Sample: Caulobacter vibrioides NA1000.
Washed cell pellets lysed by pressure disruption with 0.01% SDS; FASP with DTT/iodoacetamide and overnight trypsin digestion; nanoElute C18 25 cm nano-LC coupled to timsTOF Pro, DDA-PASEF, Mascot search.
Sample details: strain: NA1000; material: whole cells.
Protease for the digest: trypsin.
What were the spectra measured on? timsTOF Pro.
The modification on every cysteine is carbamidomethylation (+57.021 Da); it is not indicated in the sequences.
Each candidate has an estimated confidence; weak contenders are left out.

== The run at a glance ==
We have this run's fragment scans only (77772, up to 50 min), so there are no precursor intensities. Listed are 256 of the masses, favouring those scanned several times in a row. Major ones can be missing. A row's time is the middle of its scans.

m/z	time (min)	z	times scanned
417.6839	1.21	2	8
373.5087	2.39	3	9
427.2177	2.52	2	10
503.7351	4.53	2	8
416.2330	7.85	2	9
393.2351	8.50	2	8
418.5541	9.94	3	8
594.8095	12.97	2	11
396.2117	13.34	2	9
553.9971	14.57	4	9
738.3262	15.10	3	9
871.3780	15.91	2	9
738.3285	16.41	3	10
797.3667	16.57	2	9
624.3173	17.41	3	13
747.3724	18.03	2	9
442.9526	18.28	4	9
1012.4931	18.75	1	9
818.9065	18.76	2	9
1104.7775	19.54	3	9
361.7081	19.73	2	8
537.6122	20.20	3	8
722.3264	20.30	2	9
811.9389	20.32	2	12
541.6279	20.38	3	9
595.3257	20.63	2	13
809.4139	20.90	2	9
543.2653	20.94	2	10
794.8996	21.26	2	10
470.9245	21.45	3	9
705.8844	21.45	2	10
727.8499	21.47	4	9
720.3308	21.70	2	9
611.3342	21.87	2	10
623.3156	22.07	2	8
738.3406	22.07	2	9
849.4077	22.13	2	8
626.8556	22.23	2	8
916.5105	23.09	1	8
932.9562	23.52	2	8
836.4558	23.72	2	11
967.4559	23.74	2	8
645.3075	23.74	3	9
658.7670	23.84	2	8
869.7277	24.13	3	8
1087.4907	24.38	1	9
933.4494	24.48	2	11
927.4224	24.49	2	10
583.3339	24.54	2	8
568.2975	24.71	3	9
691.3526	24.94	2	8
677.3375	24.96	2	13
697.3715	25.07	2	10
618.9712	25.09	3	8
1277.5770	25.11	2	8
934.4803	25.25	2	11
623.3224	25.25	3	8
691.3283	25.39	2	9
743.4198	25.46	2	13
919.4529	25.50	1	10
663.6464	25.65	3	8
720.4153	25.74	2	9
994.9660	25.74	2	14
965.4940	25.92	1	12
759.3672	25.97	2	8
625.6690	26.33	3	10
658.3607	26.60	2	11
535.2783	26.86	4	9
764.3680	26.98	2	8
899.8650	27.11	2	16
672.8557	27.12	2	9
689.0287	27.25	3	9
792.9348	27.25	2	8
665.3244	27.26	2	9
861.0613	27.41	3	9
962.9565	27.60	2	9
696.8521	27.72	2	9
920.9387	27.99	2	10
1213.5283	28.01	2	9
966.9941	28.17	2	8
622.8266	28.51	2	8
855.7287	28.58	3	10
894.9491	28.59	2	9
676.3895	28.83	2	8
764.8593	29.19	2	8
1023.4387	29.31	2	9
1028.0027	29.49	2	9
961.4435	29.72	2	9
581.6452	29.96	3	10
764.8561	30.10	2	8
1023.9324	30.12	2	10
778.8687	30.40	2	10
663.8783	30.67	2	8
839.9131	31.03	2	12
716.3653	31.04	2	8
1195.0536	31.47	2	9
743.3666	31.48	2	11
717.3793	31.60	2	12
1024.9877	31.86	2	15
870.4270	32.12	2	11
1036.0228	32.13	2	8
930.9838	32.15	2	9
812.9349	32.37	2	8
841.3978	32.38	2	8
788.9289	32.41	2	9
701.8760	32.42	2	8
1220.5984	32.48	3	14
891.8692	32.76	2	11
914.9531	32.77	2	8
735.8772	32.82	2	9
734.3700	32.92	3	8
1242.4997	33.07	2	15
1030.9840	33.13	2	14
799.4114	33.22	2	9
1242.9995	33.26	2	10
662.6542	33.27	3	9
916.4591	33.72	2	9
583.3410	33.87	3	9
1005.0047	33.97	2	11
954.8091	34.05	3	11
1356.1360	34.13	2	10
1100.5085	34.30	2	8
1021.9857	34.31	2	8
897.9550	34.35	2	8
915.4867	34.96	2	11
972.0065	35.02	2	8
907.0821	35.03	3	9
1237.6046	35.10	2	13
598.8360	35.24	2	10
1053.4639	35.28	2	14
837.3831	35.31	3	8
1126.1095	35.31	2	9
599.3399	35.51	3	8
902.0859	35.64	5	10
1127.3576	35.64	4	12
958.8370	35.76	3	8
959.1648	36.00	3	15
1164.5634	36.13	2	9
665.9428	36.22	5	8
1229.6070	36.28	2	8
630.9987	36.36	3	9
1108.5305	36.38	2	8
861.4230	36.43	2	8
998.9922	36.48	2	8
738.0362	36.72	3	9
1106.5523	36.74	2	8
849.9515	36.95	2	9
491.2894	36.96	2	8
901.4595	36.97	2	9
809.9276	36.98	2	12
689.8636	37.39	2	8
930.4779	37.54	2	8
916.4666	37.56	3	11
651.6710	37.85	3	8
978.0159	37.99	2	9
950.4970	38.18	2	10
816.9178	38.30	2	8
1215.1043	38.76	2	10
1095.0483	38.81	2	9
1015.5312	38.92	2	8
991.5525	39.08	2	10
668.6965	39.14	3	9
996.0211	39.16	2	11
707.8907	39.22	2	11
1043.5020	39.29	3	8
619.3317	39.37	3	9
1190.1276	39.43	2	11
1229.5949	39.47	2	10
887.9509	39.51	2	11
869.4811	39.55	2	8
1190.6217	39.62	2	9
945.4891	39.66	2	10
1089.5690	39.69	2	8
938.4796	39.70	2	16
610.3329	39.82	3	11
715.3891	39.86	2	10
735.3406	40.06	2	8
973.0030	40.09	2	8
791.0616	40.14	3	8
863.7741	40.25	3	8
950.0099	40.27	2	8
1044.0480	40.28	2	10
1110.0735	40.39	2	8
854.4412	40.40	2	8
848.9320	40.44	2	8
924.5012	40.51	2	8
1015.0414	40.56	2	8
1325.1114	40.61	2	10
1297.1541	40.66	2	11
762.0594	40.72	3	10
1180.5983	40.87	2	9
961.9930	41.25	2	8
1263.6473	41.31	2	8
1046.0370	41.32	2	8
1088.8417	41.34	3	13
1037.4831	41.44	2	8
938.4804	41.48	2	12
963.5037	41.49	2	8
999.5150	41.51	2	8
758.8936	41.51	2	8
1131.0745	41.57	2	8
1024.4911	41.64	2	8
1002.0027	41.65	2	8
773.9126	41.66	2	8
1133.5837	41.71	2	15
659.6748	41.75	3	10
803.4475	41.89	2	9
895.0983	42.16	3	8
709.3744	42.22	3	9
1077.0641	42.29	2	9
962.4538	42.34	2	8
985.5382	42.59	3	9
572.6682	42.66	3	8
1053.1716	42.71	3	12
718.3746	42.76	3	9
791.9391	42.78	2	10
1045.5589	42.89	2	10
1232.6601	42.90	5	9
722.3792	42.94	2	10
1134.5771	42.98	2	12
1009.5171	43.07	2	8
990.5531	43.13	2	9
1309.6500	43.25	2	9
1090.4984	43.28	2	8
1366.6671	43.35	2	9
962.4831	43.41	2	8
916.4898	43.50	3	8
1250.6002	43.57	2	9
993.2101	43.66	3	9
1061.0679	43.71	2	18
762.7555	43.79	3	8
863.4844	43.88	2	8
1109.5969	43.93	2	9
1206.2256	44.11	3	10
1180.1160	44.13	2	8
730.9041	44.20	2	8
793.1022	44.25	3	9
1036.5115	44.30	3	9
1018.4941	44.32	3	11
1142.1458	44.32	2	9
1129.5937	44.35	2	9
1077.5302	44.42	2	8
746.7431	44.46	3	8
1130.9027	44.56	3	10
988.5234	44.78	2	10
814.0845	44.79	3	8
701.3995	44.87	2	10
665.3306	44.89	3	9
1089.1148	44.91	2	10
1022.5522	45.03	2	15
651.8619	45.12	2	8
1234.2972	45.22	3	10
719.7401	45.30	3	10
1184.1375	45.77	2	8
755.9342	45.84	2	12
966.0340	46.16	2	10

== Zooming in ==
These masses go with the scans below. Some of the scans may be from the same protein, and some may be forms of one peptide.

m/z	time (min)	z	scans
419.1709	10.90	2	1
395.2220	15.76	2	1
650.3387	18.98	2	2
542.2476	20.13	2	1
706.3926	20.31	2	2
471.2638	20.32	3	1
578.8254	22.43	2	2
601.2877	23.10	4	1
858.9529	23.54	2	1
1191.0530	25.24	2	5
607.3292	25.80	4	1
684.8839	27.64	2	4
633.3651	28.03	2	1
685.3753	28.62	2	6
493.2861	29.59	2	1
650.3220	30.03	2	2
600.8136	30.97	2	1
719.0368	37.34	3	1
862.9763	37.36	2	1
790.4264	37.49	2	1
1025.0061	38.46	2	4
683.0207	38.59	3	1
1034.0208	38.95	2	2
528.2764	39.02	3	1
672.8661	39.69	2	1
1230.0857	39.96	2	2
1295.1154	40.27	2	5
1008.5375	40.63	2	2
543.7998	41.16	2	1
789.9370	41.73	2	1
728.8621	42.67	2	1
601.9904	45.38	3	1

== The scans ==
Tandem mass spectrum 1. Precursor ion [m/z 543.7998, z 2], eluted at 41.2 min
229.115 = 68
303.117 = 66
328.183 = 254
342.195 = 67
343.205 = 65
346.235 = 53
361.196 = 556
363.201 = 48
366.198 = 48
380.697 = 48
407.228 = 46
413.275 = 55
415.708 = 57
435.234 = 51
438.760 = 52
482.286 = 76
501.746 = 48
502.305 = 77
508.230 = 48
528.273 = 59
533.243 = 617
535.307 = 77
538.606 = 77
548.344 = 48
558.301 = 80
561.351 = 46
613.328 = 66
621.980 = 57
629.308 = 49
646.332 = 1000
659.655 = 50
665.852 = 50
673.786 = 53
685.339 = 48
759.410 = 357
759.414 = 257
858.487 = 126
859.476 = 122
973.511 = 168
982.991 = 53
Call: unassigned

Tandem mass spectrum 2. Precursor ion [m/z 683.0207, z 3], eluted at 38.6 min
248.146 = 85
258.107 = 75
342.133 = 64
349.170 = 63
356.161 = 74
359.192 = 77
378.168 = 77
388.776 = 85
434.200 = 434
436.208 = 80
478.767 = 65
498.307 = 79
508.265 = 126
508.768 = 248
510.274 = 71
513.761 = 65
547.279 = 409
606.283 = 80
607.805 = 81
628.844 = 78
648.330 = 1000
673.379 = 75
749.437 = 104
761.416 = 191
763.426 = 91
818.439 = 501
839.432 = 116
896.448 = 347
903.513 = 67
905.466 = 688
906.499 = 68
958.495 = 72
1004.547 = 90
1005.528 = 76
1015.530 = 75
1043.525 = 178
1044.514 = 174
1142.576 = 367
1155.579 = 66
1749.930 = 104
Call: VELRPEDGFVSGLTLSDGR
Posterior probability: 99%
Runners-up: none in contention
Labelled peaks:
434.200  y4
547.279  y5
648.330  y6
761.416  y7
818.439  y8
905.466  y9
1004.547  y10
498.307  b4
839.432  b7
896.448  b8
1043.525  b9
1142.576  b10
359.192  internal SGLT

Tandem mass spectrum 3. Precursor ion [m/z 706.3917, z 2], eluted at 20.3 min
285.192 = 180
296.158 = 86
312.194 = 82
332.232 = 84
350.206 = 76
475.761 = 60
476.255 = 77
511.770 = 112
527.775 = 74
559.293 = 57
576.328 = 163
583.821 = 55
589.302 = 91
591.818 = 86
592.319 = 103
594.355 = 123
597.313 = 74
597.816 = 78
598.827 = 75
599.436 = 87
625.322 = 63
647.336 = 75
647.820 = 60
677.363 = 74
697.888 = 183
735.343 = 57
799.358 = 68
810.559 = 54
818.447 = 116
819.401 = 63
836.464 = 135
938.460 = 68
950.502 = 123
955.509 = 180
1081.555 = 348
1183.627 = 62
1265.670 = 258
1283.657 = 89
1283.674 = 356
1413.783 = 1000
Call: KTVQHLEGGMLAK
Posterior probability: 99%
Runners-up: none in contention
Labelled peaks:
576.328  y6
818.447  y8
955.509  y9
591.818  y11 2+
1283.674  y12
836.464  b7
950.502  b9
475.761  b9 2+
1081.555  b10
597.816  b11 2+
1265.670  b12
559.293  y6-NH3
938.460  y9-NH3
312.194  b3-NH3
589.302  b11-NH3 2+
697.888  prec-NH3 2+
592.319  y11 2+ isotope

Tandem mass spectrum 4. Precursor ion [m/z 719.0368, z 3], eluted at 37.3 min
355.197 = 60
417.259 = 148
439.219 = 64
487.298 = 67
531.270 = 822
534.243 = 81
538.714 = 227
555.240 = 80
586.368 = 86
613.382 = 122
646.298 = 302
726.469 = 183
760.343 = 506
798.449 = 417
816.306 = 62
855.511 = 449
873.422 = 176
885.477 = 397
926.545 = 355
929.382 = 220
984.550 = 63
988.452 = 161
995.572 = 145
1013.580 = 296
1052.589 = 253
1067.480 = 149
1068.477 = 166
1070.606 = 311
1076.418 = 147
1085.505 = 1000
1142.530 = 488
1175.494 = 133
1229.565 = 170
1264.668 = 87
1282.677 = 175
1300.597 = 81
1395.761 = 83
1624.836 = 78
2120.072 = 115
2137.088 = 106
Call: FLRPVLEASGPDLNDPMQR
Posterior probability: 99%
Runners-up: none in contention
Labelled peaks:
531.270  y4
646.298  y5
760.343  y6
873.422  y7
988.452  y8
1085.505  y9
1142.530  y10
1229.565  y11
1300.597  y12
417.259  b3
613.382  b5
726.469  b6
855.511  b7
926.545  b8
1013.580  b9
1070.606  b10
1282.677  b12
1395.761  b13
1624.836  b15
1068.477  y9-NH3
534.243  y9-H2O 2+
995.572  b9-H2O
1052.589  b10-H2O
1264.668  b12-H2O
555.240  internal PDLND

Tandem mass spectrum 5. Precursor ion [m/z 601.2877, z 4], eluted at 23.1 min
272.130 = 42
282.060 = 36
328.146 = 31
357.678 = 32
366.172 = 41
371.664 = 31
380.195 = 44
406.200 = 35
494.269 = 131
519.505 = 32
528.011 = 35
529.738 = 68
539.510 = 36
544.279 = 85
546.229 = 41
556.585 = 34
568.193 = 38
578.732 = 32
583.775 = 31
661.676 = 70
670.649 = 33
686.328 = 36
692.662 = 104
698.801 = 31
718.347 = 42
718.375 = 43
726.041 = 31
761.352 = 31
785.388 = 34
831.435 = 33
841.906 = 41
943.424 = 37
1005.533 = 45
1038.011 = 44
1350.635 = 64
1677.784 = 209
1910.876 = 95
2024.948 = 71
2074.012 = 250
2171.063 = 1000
Call: CAPPGNKPETSEENACRPFLK
Posterior probability: 90%
Runners-up: none in contention
Labelled peaks:
1005.533  y8
1677.784  y14
2074.012  y18
2171.063  y19

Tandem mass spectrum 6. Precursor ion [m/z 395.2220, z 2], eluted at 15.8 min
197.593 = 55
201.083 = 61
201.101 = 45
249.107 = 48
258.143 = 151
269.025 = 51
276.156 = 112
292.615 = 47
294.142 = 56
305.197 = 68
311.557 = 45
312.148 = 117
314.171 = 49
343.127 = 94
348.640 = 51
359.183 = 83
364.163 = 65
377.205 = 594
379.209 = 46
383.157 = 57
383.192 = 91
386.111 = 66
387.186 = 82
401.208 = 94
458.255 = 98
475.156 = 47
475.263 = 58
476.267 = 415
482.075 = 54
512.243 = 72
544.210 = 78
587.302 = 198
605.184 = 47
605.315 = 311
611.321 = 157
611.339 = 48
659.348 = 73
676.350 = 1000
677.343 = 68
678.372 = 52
Call: LAEVTEK
Posterior probability: 99%
Runners-up: none in contention
Labelled peaks:
276.156  y2
377.205  y3
476.267  y4
605.315  y5
676.350  y6
314.171  b3
258.143  y2-H2O
458.255  y4-H2O
587.302  y5-H2O

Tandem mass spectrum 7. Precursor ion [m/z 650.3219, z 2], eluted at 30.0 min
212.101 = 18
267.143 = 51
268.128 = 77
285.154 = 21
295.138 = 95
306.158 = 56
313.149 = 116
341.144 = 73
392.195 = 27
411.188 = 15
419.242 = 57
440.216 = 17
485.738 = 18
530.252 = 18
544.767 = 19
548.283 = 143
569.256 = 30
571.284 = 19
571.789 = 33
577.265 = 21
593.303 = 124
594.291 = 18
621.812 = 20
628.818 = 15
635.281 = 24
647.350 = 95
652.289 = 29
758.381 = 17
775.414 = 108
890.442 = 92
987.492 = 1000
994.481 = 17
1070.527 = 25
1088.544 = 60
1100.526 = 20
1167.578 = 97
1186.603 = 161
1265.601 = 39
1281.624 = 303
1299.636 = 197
Call: GGPTPDQVEIMR
Posterior probability: 99%
Runners-up: none in contention
Labelled peaks:
306.158  y2
419.242  y3
548.283  y4
647.350  y5
775.414  y6
890.442  y7
987.492  y8
1088.544  y9
544.767  y9 2+
593.303  y10 2+
621.812  y11 2+
212.101  b3
313.149  b4
994.481  b10
758.381  y6-NH3
485.738  y8-NH3 2+
1070.527  y9-H2O
1167.578  y10-H2O
295.138  b4-H2O
392.195  b5-H2O
635.281  b7-H2O
285.154  a4
1299.636  prec
341.144  internal PDQ
411.188  internal PTPD
569.256  internal PDQVE

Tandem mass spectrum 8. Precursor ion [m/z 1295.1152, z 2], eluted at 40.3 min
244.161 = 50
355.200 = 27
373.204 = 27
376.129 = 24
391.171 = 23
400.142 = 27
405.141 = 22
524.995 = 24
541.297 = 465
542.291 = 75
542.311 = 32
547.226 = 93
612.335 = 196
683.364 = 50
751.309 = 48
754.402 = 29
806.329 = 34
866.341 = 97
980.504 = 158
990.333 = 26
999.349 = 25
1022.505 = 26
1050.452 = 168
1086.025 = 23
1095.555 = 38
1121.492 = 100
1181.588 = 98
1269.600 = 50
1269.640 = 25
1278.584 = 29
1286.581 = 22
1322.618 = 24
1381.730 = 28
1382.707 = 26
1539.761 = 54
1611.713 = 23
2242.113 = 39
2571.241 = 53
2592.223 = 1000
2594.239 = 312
Call: MTDAQGFDALASLSSNPEAAAPAEPK
Posterior probability: 99%
Runners-up: none in contention
Labelled peaks:
244.161  y2
373.204  y3
541.297  y5
612.335  y6
683.364  y7
754.402  y8
980.504  y10
1181.588  y12
1539.761  y16
1086.025  y22 2+
2242.113  y23
547.226  b5
751.309  b7
866.341  b8
1050.452  b10
1121.492  b11
355.200  y3-H2O
1286.581  prec-NH3 2+

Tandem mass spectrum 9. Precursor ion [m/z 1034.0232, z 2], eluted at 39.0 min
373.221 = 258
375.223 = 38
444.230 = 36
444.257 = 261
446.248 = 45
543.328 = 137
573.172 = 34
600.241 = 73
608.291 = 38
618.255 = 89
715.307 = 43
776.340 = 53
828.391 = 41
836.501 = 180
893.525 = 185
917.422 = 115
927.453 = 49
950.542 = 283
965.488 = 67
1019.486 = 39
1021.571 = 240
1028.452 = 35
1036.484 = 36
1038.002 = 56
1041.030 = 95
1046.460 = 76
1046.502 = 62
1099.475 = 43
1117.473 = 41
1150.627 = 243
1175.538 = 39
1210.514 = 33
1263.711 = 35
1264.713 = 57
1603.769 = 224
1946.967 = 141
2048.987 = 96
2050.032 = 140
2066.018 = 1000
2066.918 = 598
Call: TLDCQWIEAGGPPVVAPTR
Posterior probability: 99%
Runners-up: none in contention
Labelled peaks:
373.221  y3
444.257  y4
543.328  y5
836.501  y8
893.525  y9
950.542  y10
1021.571  y11
1150.627  y12
1263.711  y13
618.255  b5
917.422  b7
1046.460  b8
600.241  b5-H2O
1028.452  b8-H2O
1099.475  b9-H2O

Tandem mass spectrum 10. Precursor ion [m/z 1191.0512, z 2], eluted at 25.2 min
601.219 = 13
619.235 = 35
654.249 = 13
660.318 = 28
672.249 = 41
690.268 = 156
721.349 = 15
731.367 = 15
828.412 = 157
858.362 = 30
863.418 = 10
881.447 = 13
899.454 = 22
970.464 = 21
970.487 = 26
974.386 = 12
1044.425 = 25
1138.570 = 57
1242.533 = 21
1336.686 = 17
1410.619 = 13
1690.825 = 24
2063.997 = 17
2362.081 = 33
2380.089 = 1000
Call: unidentified

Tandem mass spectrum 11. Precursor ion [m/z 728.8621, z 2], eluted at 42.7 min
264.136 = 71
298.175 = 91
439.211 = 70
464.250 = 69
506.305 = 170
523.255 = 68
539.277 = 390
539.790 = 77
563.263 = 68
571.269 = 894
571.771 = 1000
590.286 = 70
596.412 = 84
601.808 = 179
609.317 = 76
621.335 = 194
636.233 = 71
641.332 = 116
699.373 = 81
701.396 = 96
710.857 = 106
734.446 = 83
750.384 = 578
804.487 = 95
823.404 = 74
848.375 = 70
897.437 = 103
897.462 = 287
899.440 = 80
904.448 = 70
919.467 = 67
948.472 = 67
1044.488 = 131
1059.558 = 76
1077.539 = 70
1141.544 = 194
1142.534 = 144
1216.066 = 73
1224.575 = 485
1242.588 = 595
Call: LTTPM[+15.9949]FEDLFAR
Posterior probability: 99%
Runners-up: none in contention
Labelled peaks:
506.305  y4
621.335  y5
750.384  y6
897.437  y7
1044.488  y8
1141.544  y9
571.269  y9 2+
1242.588  y10
1077.539  y9-CH4SO
539.277  y9-CH4SO 2+
1224.575  y10-H2O
298.175  b3-H2O
636.233  internal PM[+15.9949]FED
571.771  y9 2+ isotope

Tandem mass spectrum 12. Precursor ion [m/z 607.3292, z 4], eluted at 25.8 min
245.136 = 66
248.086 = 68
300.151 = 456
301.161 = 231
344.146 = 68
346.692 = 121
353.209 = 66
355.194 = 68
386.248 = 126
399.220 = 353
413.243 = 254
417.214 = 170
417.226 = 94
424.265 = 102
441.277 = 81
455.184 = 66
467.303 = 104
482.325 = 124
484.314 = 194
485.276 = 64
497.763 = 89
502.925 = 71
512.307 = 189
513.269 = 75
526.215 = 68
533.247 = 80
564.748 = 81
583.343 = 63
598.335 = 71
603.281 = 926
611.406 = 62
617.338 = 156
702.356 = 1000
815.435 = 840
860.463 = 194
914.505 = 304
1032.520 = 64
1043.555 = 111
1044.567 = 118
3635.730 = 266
Call: unknown

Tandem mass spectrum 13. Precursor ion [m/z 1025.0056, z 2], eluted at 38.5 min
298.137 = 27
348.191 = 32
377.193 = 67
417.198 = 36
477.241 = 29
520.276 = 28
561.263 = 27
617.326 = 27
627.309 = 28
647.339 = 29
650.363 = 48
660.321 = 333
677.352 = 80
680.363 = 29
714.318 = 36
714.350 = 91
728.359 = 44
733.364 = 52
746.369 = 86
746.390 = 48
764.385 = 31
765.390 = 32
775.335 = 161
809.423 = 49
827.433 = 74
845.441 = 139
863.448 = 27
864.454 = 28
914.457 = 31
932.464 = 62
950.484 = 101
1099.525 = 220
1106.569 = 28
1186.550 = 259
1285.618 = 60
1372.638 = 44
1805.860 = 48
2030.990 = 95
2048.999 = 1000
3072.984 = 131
Call: FVTESLSVSPQVDPADMAR
Posterior probability: 99%
Runners-up: none in contention
Labelled peaks:
377.193  y3
660.321  y6
775.335  y7
1099.525  y10
1186.550  y11
1285.618  y12
1372.638  y13
348.191  b3
477.241  b4
677.352  b6
764.385  b7
863.448  b8
950.484  b9
746.369  b7-H2O
845.441  b8-H2O
932.464  b9-H2O
2048.999  prec
417.198  internal VTES
864.454  b8 isotope

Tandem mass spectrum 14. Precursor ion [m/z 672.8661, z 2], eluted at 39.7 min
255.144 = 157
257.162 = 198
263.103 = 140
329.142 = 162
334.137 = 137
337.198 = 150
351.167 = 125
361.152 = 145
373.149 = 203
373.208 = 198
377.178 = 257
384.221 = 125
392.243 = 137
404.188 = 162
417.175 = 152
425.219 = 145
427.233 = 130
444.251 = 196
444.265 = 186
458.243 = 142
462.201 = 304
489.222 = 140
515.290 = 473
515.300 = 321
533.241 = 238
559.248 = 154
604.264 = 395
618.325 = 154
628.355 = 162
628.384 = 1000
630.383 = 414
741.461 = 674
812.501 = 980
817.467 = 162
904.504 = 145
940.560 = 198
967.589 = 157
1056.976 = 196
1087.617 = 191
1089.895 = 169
Call: AADFQAILAATPR
Posterior probability: 99%
Runners-up: none in contention
Labelled peaks:
444.251  y4
515.290  y5
628.384  y6
741.461  y7
812.501  y8
940.560  y9
1087.617  y10
533.241  b5
604.264  b6
255.144  y2-NH3
427.233  y4-NH3
628.355  y12-H2O 2+
263.103  internal DF
334.137  internal ADF
462.201  internal ADFQ

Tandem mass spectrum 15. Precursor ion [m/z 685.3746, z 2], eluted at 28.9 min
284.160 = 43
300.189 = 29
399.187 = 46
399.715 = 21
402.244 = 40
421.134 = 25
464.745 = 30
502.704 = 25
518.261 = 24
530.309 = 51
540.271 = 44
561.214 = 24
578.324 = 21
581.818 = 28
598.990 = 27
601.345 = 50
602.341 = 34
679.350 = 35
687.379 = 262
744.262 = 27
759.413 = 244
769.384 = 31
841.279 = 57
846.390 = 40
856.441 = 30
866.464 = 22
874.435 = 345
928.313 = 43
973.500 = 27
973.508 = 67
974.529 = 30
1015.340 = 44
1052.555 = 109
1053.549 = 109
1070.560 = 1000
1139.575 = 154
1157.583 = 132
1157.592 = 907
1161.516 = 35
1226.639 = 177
Call: IVSPVN[+0.9840]GTAQNLR
Posterior probability: 99%
Runners-up: none in contention
Labelled peaks:
402.244  y3
530.309  y4
601.345  y5
759.413  y7
874.435  y8
973.508  y9
1070.560  y10
1157.592  y11
300.189  b3
856.441  y8-H2O
1052.555  y10-H2O
1053.549  y10-NH3
1139.575  y11-H2O
284.160  internal VSP
399.187  internal SPVN[+0.9840]

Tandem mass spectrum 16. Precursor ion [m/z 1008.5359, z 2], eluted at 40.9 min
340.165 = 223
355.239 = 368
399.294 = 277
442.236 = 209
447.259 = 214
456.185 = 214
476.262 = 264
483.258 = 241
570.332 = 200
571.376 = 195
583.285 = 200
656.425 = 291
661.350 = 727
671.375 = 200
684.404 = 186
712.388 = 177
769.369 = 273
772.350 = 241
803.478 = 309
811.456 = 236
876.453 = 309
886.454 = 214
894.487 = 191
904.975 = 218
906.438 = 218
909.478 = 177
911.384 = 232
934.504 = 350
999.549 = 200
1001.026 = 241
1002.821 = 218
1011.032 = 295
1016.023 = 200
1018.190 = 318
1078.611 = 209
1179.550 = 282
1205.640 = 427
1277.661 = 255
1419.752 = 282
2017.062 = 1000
Call: unassigned

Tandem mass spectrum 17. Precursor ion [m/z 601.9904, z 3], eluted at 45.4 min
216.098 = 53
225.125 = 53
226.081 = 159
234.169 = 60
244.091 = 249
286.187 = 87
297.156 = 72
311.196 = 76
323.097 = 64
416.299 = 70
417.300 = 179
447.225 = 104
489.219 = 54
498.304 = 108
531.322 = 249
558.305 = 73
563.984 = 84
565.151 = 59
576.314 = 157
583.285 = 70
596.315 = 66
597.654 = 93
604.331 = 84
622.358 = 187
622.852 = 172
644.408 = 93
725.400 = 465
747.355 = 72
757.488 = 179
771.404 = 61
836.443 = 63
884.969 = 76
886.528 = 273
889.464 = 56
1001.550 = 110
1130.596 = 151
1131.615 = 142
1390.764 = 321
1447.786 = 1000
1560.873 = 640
Call: DQLGFIEDELIDLRK
Posterior probability: 99%
Runners-up: none in contention
Labelled peaks:
416.299  y3
531.322  y4
644.408  y5
757.488  y6
886.528  y7
1001.550  y8
1130.596  y9
622.358  y10 2+
1390.764  y11
1447.786  y12
1560.873  y13
244.091  b2
286.187  y2-NH3
836.443  y14-NH3 2+
226.081  b2-H2O
216.098  a2
596.315  prec-NH3 3+
447.225  internal GFIE
498.304  internal IDLR

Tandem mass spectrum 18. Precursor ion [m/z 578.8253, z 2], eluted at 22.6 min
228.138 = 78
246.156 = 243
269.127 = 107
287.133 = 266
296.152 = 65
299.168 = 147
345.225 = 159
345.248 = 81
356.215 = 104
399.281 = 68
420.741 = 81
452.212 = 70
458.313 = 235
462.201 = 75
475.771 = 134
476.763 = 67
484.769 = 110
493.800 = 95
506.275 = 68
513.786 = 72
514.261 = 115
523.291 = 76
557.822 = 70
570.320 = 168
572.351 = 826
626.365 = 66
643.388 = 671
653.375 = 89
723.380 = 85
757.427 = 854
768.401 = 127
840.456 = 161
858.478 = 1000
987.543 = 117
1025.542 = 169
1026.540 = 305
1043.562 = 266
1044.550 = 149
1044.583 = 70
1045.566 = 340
Call: IGQTNANLVAR
Posterior probability: 99%
Runners-up: none in contention
Labelled peaks:
246.156  y2
345.225  y3
458.313  y4
572.351  y5
643.388  y6
757.427  y7
858.478  y8
1043.562  y10
299.168  b3
514.261  b5
626.365  y6-NH3
420.741  y8-H2O 2+
484.769  y9-H2O 2+
1025.542  y10-H2O
1026.540  y10-NH3
269.127  internal GQT-H2O
287.133  internal GQT

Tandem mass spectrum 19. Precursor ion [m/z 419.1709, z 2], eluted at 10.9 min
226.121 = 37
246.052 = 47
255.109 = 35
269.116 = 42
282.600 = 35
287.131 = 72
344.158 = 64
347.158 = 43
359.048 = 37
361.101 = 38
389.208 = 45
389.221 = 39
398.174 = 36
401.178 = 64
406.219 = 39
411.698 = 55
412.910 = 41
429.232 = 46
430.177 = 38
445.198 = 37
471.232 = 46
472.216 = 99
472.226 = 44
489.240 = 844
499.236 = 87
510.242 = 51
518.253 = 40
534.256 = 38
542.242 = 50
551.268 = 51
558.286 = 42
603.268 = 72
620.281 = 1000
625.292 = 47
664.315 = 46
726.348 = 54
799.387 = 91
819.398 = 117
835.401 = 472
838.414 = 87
Call: GCMAGGER
Posterior probability: 90%
Runners-up: none in contention
Labelled peaks:
489.240  y5
620.281  y6
287.131  y2-NH3
344.158  y3-NH3
401.178  y4-NH3
471.232  y5-H2O
472.216  y5-NH3

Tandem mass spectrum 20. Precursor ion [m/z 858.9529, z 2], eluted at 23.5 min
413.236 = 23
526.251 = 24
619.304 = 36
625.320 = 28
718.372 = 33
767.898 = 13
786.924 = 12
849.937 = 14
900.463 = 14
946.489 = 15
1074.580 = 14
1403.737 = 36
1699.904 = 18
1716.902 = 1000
Call: LAEVTEKEVVASDAQK
Posterior probability: 90%
Runners-up: none in contention
Labelled peaks:
619.304  y6
718.372  y7
946.489  y9
1074.580  y10
1403.737  y13
413.236  b4
900.463  b8
625.320  b6-H2O
1716.902  prec

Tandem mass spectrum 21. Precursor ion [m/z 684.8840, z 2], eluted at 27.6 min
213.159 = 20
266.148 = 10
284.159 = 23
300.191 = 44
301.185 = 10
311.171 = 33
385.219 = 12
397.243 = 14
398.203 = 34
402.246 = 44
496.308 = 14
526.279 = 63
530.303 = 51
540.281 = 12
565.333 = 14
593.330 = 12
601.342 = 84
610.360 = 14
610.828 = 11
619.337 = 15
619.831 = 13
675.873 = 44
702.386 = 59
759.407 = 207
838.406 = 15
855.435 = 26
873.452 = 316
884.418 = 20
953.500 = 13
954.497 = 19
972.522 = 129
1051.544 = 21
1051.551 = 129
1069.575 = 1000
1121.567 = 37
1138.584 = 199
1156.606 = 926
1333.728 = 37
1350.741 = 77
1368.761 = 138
Compared with scan 15, the neutral mass is about 0.98 Da lighter. Shared peaks include that scan's b3, y3, y4, y5 and y7. Moved by the same mass: that scan's y8 to 873.452, y9 to 972.522, y10 to 1069.575, y11 to 1156.606.
Call: IVSPVNGTAQNLR
Posterior probability: 99%
Runners-up: none in contention
Labelled peaks:
402.246  y3
530.303  y4
601.342  y5
702.386  y6
759.407  y7
873.452  y8
972.522  y9
1069.575  y10
1156.606  y11
213.159  b2
300.191  b3
397.243  b4
496.308  b5
610.360  b6
385.219  y3-NH3
855.435  y8-H2O
954.497  y9-H2O
1051.551  y10-H2O
526.279  y10-H2O 2+
1138.584  y11-H2O
619.337  y12-H2O 2+
619.831  y12-NH3 2+
593.330  b6-NH3
675.873  prec-H2O 2+
1368.761  prec
266.148  internal VSP-H2O
284.159  internal VSP
311.171  internal PVN
398.203  internal SPVN
540.281  internal PVNGTA

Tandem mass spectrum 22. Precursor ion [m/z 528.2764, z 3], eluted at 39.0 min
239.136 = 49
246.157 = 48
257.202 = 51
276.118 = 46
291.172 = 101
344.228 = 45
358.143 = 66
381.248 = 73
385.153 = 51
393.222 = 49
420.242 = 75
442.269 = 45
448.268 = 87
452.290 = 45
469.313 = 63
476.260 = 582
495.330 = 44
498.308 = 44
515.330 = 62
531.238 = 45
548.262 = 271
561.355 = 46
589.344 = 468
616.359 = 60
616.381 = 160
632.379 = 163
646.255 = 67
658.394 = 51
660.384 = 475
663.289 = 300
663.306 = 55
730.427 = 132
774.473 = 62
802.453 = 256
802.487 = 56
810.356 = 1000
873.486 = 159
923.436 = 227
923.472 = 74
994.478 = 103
Call: HAPLGIAIFDNQMR
Posterior probability: 90%
Runners-up: none in contention
Labelled peaks:
548.262  y4
663.289  y5
810.356  y6
923.436  y7
994.478  y8
476.260  b5
589.344  b6
660.384  b7
531.238  y4-NH3
646.255  y5-NH3
448.268  a5
381.248  internal PLGI
452.290  internal PLGIA

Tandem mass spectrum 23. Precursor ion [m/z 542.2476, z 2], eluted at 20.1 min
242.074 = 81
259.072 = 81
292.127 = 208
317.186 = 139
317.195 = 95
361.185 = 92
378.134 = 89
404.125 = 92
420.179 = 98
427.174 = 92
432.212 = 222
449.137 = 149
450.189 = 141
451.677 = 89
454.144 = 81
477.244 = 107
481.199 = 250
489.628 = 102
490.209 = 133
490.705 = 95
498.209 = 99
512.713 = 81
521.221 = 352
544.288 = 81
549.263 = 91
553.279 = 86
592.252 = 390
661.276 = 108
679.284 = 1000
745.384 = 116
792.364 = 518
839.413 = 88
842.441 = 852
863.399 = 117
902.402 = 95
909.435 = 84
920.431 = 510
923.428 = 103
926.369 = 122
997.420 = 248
Call: YGALSCAEGR
Posterior probability: 99%
Runners-up: none in contention
Labelled peaks:
361.185  y3
432.212  y4
592.252  y5
679.284  y6
792.364  y7
863.399  y8
920.431  y9
292.127  b3
661.276  y6-H2O
902.402  y9-H2O

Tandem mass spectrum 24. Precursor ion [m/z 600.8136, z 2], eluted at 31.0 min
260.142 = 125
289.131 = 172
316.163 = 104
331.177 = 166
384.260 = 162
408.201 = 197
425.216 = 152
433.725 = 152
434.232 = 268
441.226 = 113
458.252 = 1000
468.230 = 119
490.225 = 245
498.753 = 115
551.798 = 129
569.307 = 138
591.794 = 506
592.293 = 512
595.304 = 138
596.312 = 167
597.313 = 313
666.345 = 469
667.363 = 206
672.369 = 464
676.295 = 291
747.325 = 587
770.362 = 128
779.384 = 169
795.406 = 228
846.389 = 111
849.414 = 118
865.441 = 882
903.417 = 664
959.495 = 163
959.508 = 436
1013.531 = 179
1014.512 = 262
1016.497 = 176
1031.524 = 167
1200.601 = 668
Call: ALLGVAADADER
Posterior probability: 99%
Runners-up: none in contention
Labelled peaks:
490.225  y4
676.295  y6
747.325  y7
846.389  y8
903.417  y9
1016.497  y10
592.293  prec-NH3 2+

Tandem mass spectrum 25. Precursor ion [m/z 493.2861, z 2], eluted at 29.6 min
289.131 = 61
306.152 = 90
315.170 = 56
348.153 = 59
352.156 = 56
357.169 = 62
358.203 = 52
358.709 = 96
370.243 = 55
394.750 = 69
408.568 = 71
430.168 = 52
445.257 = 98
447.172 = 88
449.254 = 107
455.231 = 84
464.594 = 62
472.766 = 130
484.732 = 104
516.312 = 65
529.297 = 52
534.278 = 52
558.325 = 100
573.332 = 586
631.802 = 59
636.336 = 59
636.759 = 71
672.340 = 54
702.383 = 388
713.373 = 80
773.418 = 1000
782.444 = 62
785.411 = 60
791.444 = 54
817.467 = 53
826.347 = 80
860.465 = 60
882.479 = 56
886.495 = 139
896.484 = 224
Call: VLAEGVELR
Posterior probability: 99%
Runners-up: none in contention
Labelled peaks:
516.312  y4
573.332  y5
702.383  y6
773.418  y7
886.495  y8

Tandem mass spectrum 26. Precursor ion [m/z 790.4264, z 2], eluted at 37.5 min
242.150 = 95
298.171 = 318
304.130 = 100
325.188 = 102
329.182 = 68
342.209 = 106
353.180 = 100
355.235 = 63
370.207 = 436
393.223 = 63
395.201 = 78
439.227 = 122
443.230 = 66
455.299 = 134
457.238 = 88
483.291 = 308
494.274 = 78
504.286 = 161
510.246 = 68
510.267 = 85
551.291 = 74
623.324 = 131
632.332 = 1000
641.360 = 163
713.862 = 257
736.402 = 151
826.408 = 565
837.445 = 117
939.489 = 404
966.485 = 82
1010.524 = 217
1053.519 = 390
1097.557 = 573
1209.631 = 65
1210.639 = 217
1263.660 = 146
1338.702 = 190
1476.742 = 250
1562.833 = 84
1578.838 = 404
Call: LQGAISALSSTSAFAR
Posterior probability: 99%
Runners-up: none in contention
Labelled peaks:
393.223  y3
551.291  y5
826.408  y8
939.489  y9
1010.524  y10
1097.557  y11
1210.639  y12
1338.702  y14
242.150  b2
370.207  b4
483.291  b5
641.360  b7
1263.660  y13-H2O
632.332  y13-H2O 2+
353.180  b4-NH3
455.299  a5
329.182  internal GAIS

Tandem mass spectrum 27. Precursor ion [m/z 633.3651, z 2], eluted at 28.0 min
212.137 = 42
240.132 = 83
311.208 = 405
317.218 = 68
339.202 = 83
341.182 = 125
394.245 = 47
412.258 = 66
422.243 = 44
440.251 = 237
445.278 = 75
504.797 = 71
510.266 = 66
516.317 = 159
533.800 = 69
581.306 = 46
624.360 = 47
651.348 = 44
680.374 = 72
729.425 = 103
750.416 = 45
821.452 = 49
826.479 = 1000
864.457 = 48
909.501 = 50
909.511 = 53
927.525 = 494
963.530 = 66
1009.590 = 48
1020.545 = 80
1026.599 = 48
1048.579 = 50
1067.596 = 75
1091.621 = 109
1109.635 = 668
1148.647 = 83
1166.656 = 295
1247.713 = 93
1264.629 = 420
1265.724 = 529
Call: unknown

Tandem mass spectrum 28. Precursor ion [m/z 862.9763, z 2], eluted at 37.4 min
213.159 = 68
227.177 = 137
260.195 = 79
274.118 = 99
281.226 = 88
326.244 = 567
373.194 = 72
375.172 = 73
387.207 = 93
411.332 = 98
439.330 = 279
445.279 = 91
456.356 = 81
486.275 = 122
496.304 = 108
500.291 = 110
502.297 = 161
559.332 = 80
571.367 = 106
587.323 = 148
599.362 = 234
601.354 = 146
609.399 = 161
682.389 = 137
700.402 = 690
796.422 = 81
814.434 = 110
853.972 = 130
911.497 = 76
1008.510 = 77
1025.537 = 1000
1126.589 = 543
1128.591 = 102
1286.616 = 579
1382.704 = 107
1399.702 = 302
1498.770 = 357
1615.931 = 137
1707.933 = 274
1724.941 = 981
Call: LLVLCTPNNPTGNALK
Posterior probability: 99%
Runners-up: none in contention
Labelled peaks:
260.195  y2
445.279  y4
502.297  y5
814.434  y8
1126.589  y11
1286.616  y12
1399.702  y13
1498.770  y14
227.177  b2
326.244  b3
439.330  b4
599.362  b5
700.402  b6
911.497  b8
1025.537  b9
796.422  y8-H2O
682.389  b6-H2O
1008.510  b9-NH3
411.332  a4
571.367  a5
853.972  prec-H2O 2+
1724.941  prec
213.159  internal LV
375.172  internal LCT
486.275  internal LVLC

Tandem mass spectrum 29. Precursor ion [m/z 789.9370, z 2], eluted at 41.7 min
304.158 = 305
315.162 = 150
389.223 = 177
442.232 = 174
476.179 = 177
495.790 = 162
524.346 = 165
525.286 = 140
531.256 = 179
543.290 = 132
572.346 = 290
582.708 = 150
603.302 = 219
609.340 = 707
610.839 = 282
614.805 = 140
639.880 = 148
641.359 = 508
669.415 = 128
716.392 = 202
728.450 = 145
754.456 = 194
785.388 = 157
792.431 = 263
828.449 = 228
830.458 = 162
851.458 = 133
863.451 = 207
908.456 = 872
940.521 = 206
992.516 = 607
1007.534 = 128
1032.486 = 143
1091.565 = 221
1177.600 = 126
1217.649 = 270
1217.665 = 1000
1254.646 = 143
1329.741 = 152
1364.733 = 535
Call: TLFPLVGAQGVSAYR
Posterior probability: 90%
Runners-up: none in contention
Labelled peaks:
908.456  y9
1007.534  y10
1217.665  y12
609.340  y12 2+
1364.733  y13
572.346  b5

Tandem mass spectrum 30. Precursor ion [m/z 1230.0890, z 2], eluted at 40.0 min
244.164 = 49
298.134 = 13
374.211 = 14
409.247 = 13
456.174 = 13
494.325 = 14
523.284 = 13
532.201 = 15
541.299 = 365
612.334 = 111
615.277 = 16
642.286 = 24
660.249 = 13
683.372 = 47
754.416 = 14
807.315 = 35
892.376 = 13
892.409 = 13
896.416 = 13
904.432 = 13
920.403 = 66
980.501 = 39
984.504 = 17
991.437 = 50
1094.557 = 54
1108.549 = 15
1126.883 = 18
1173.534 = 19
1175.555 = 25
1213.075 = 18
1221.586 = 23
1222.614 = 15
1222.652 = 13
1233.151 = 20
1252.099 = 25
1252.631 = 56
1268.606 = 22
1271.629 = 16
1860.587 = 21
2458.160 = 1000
Relative to scan 8, this peptide measures about 130.05 Da lighter. Shared peaks include that scan's y2, y5, y6, y7, y8 and y10. Moved by the same mass: that scan's b10 to 920.403 (b9 here), b11 to 991.437 (b10 here).
Call: TDAQ[+0.9840]GFDALASLSSNPEAAAPAEPK
Posterior probability: 80%
Runners-up: none of these - 20%
Labelled peaks:
244.164  y2
541.299  y5
612.334  y6
683.372  y7
754.416  y8
980.501  y10
1094.557  y11
1268.606  y13
807.315  b8
920.403  b9
991.437  b10
523.284  y5-H2O
984.504  y20-H2O 2+
456.174  b5-H2O
1173.534  b12-H2O
892.409  a9
1221.586  prec-NH3 2+

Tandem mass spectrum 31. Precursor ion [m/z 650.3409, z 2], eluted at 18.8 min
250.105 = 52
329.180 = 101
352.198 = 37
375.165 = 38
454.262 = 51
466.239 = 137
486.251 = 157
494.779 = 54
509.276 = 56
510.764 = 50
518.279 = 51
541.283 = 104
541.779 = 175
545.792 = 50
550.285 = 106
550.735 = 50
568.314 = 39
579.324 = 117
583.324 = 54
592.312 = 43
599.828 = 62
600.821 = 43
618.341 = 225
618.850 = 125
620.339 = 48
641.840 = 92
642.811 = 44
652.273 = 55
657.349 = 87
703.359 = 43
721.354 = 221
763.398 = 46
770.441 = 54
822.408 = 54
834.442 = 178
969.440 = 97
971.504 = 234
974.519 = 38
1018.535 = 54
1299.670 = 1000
Call: TVQHLEGGM[+15.9949]LAK
Posterior probability: 99%
Runners-up: none in contention
Labelled peaks:
592.312  y6
721.354  y7
834.442  y8
971.504  y9
486.251  y9 2+
550.285  y10 2+
599.828  y11 2+
329.180  b3
466.239  b4
579.324  b5
822.408  b8
969.440  b9
541.779  b10 2+
770.441  y8-CH4SO
518.279  y10-CH4SO 2+
541.283  y10-H2O 2+
1018.535  b10-CH4SO
618.341  prec-CH4SO 2+
1299.670  prec

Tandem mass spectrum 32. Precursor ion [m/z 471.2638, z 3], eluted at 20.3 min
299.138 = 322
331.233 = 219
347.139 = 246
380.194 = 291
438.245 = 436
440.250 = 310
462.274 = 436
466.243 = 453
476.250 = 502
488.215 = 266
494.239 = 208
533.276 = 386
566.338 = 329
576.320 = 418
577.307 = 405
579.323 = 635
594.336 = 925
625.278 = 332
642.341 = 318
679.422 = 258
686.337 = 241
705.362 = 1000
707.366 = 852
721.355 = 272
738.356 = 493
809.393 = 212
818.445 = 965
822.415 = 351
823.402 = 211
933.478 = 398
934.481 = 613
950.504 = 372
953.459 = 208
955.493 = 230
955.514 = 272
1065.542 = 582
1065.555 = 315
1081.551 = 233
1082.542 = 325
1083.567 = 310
The same neutral mass as scan 3, at another charge and at about the same time. Recurring here: scan 3's b9, b10, y6, y8 and y9.
Call: KTVQHLEGGMLAK
Posterior probability: 99%
Runners-up: none in contention
Labelled peaks:
331.233  y3
462.274  y4
576.320  y6
705.362  y7
818.445  y8
955.493  y9
1083.567  y10
642.341  y12 2+
594.336  b5
950.504  b9
1081.551  b10
1065.555  y10-H2O
533.276  y10-H2O 2+
440.250  b4-NH3
577.307  b5-NH3
438.245  b8-H2O 2+
933.478  b9-NH3
566.338  a5
380.194  internal HLE
466.243  internal TVQH

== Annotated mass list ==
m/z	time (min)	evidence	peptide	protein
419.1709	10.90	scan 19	GCMAGGER	Rrf2 family protein (A0A0H3C7T4)
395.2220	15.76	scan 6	LAEVTEK	rsaE
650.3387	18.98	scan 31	TVQHLEGGM[+15.9949]LAK	rsaE
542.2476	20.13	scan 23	YGALSCAEGR	histidine kinase (A0A0H3CB79)
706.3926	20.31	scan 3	KTVQHLEGGMLAK	rsaE
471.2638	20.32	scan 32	KTVQHLEGGMLAK	rsaE
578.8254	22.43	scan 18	IGQTNANLVAR	Tryptophan halogenase (A0A0H3C4P5)
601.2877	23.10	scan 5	CAPPGNKPETSEENACRPFLK	Type-5 uracil-DNA glycosylase (A0A0H3C7W0)
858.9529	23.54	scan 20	LAEVTEKEVVASDAQK	rsaE
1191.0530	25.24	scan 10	unknown	-
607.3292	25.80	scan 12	unknown	-
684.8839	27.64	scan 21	IVSPVNGTAQNLR	rsaE
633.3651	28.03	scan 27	unknown	-
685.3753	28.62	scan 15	IVSPVN[+0.9840]GTAQNLR	rsaE
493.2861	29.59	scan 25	VLAEGVELR	histidine kinase (A0A0H3CB79)
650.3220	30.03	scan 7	GGPTPDQVEIMR	Phosphatase (A0A0H3C6T6)
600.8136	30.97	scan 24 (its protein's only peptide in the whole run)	ALLGVAADADER	DnaJ-family chaperone protein (A0A0H3C526) (rests on one peptide)
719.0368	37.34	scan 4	FLRPVLEASGPDLNDPMQR	NfeD-related membrane protease regulator (A0A0H3CD70)
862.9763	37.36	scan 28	LLVLCTPNNPTGNALK	hisC2
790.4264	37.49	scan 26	LQGAISALSSTSAFAR	Probable membrane transporter protein (A0A0H3C3G2)
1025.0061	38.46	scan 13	FVTESLSVSPQVDPADMAR	Phosphatase (A0A0H3C6T6)
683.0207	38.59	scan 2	VELRPEDGFVSGLTLSDGR	Tryptophan halogenase (A0A0H3C4P5)
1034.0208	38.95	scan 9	TLDCQWIEAGGPPVVAPTR	histidine kinase (A0A0H3CB79)
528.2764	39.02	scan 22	HAPLGIAIFDNQMR	histidine kinase (A0A0H3CB79)
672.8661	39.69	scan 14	AADFQAILAATPR	hisC2
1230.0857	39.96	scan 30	TDAQ[+0.9840]GFDALASLSSNPEAAAPAEPK (uncertain)	rpsI, if the peptide is right
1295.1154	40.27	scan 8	MTDAQGFDALASLSSNPEAAAPAEPK	rpsI
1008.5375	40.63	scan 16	unknown	-
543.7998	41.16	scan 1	unknown	-
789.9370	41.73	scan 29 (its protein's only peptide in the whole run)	TLFPLVGAQGVSAYR	Transporter, drug/metabolite exporter family (A0A0H3CBY7) (rests on one peptide)
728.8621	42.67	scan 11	LTTPM[+15.9949]FEDLFAR	Type-5 uracil-DNA glycosylase (A0A0H3C7W0)
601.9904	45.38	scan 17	DQLGFIEDELIDLRK	rsaE

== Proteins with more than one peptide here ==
- Scans 2 and 18: 2 peptides of Tryptophan halogenase (CCNA_00828, A0A0H3C4P5). These scans cover residues 190-208 and 476-486 of its 504 residues.
- Scans 3, 6, 15, 17, 20, 21, 31 and 32: 6 peptides of Membrane fusion protein (MFP) family protein (rsaE, A0A0H3C6E1). These scans cover residues 57-69, 186-200, 269-284 and 288-300 of its 436 residues.
- Scans 5 and 11: 2 peptides of Type-5 uracil-DNA glycosylase (CCNA_01618, A0A0H3C7W0). These scans cover residues 120-140 and 205-216 of its 225 residues.
- Scans 7 and 13: 2 peptides of Phosphatase (CCNA_00973, A0A0H3C6T6). These scans cover residues 6-24 and 69-80 of its 135 residues.
- Scans 9, 22, 23 and 25: 4 peptides of histidine kinase (CCNA_03272, A0A0H3CB79). These scans cover residues 25-38, 81-89, 385-394 and 407-425 of its 473 residues.
- Scans 14 and 28: 2 peptides of Histidinol-phosphate aminotransferase 2 (hisC2, Q9A5B6). These scans cover residues 174-202 of its 378 residues.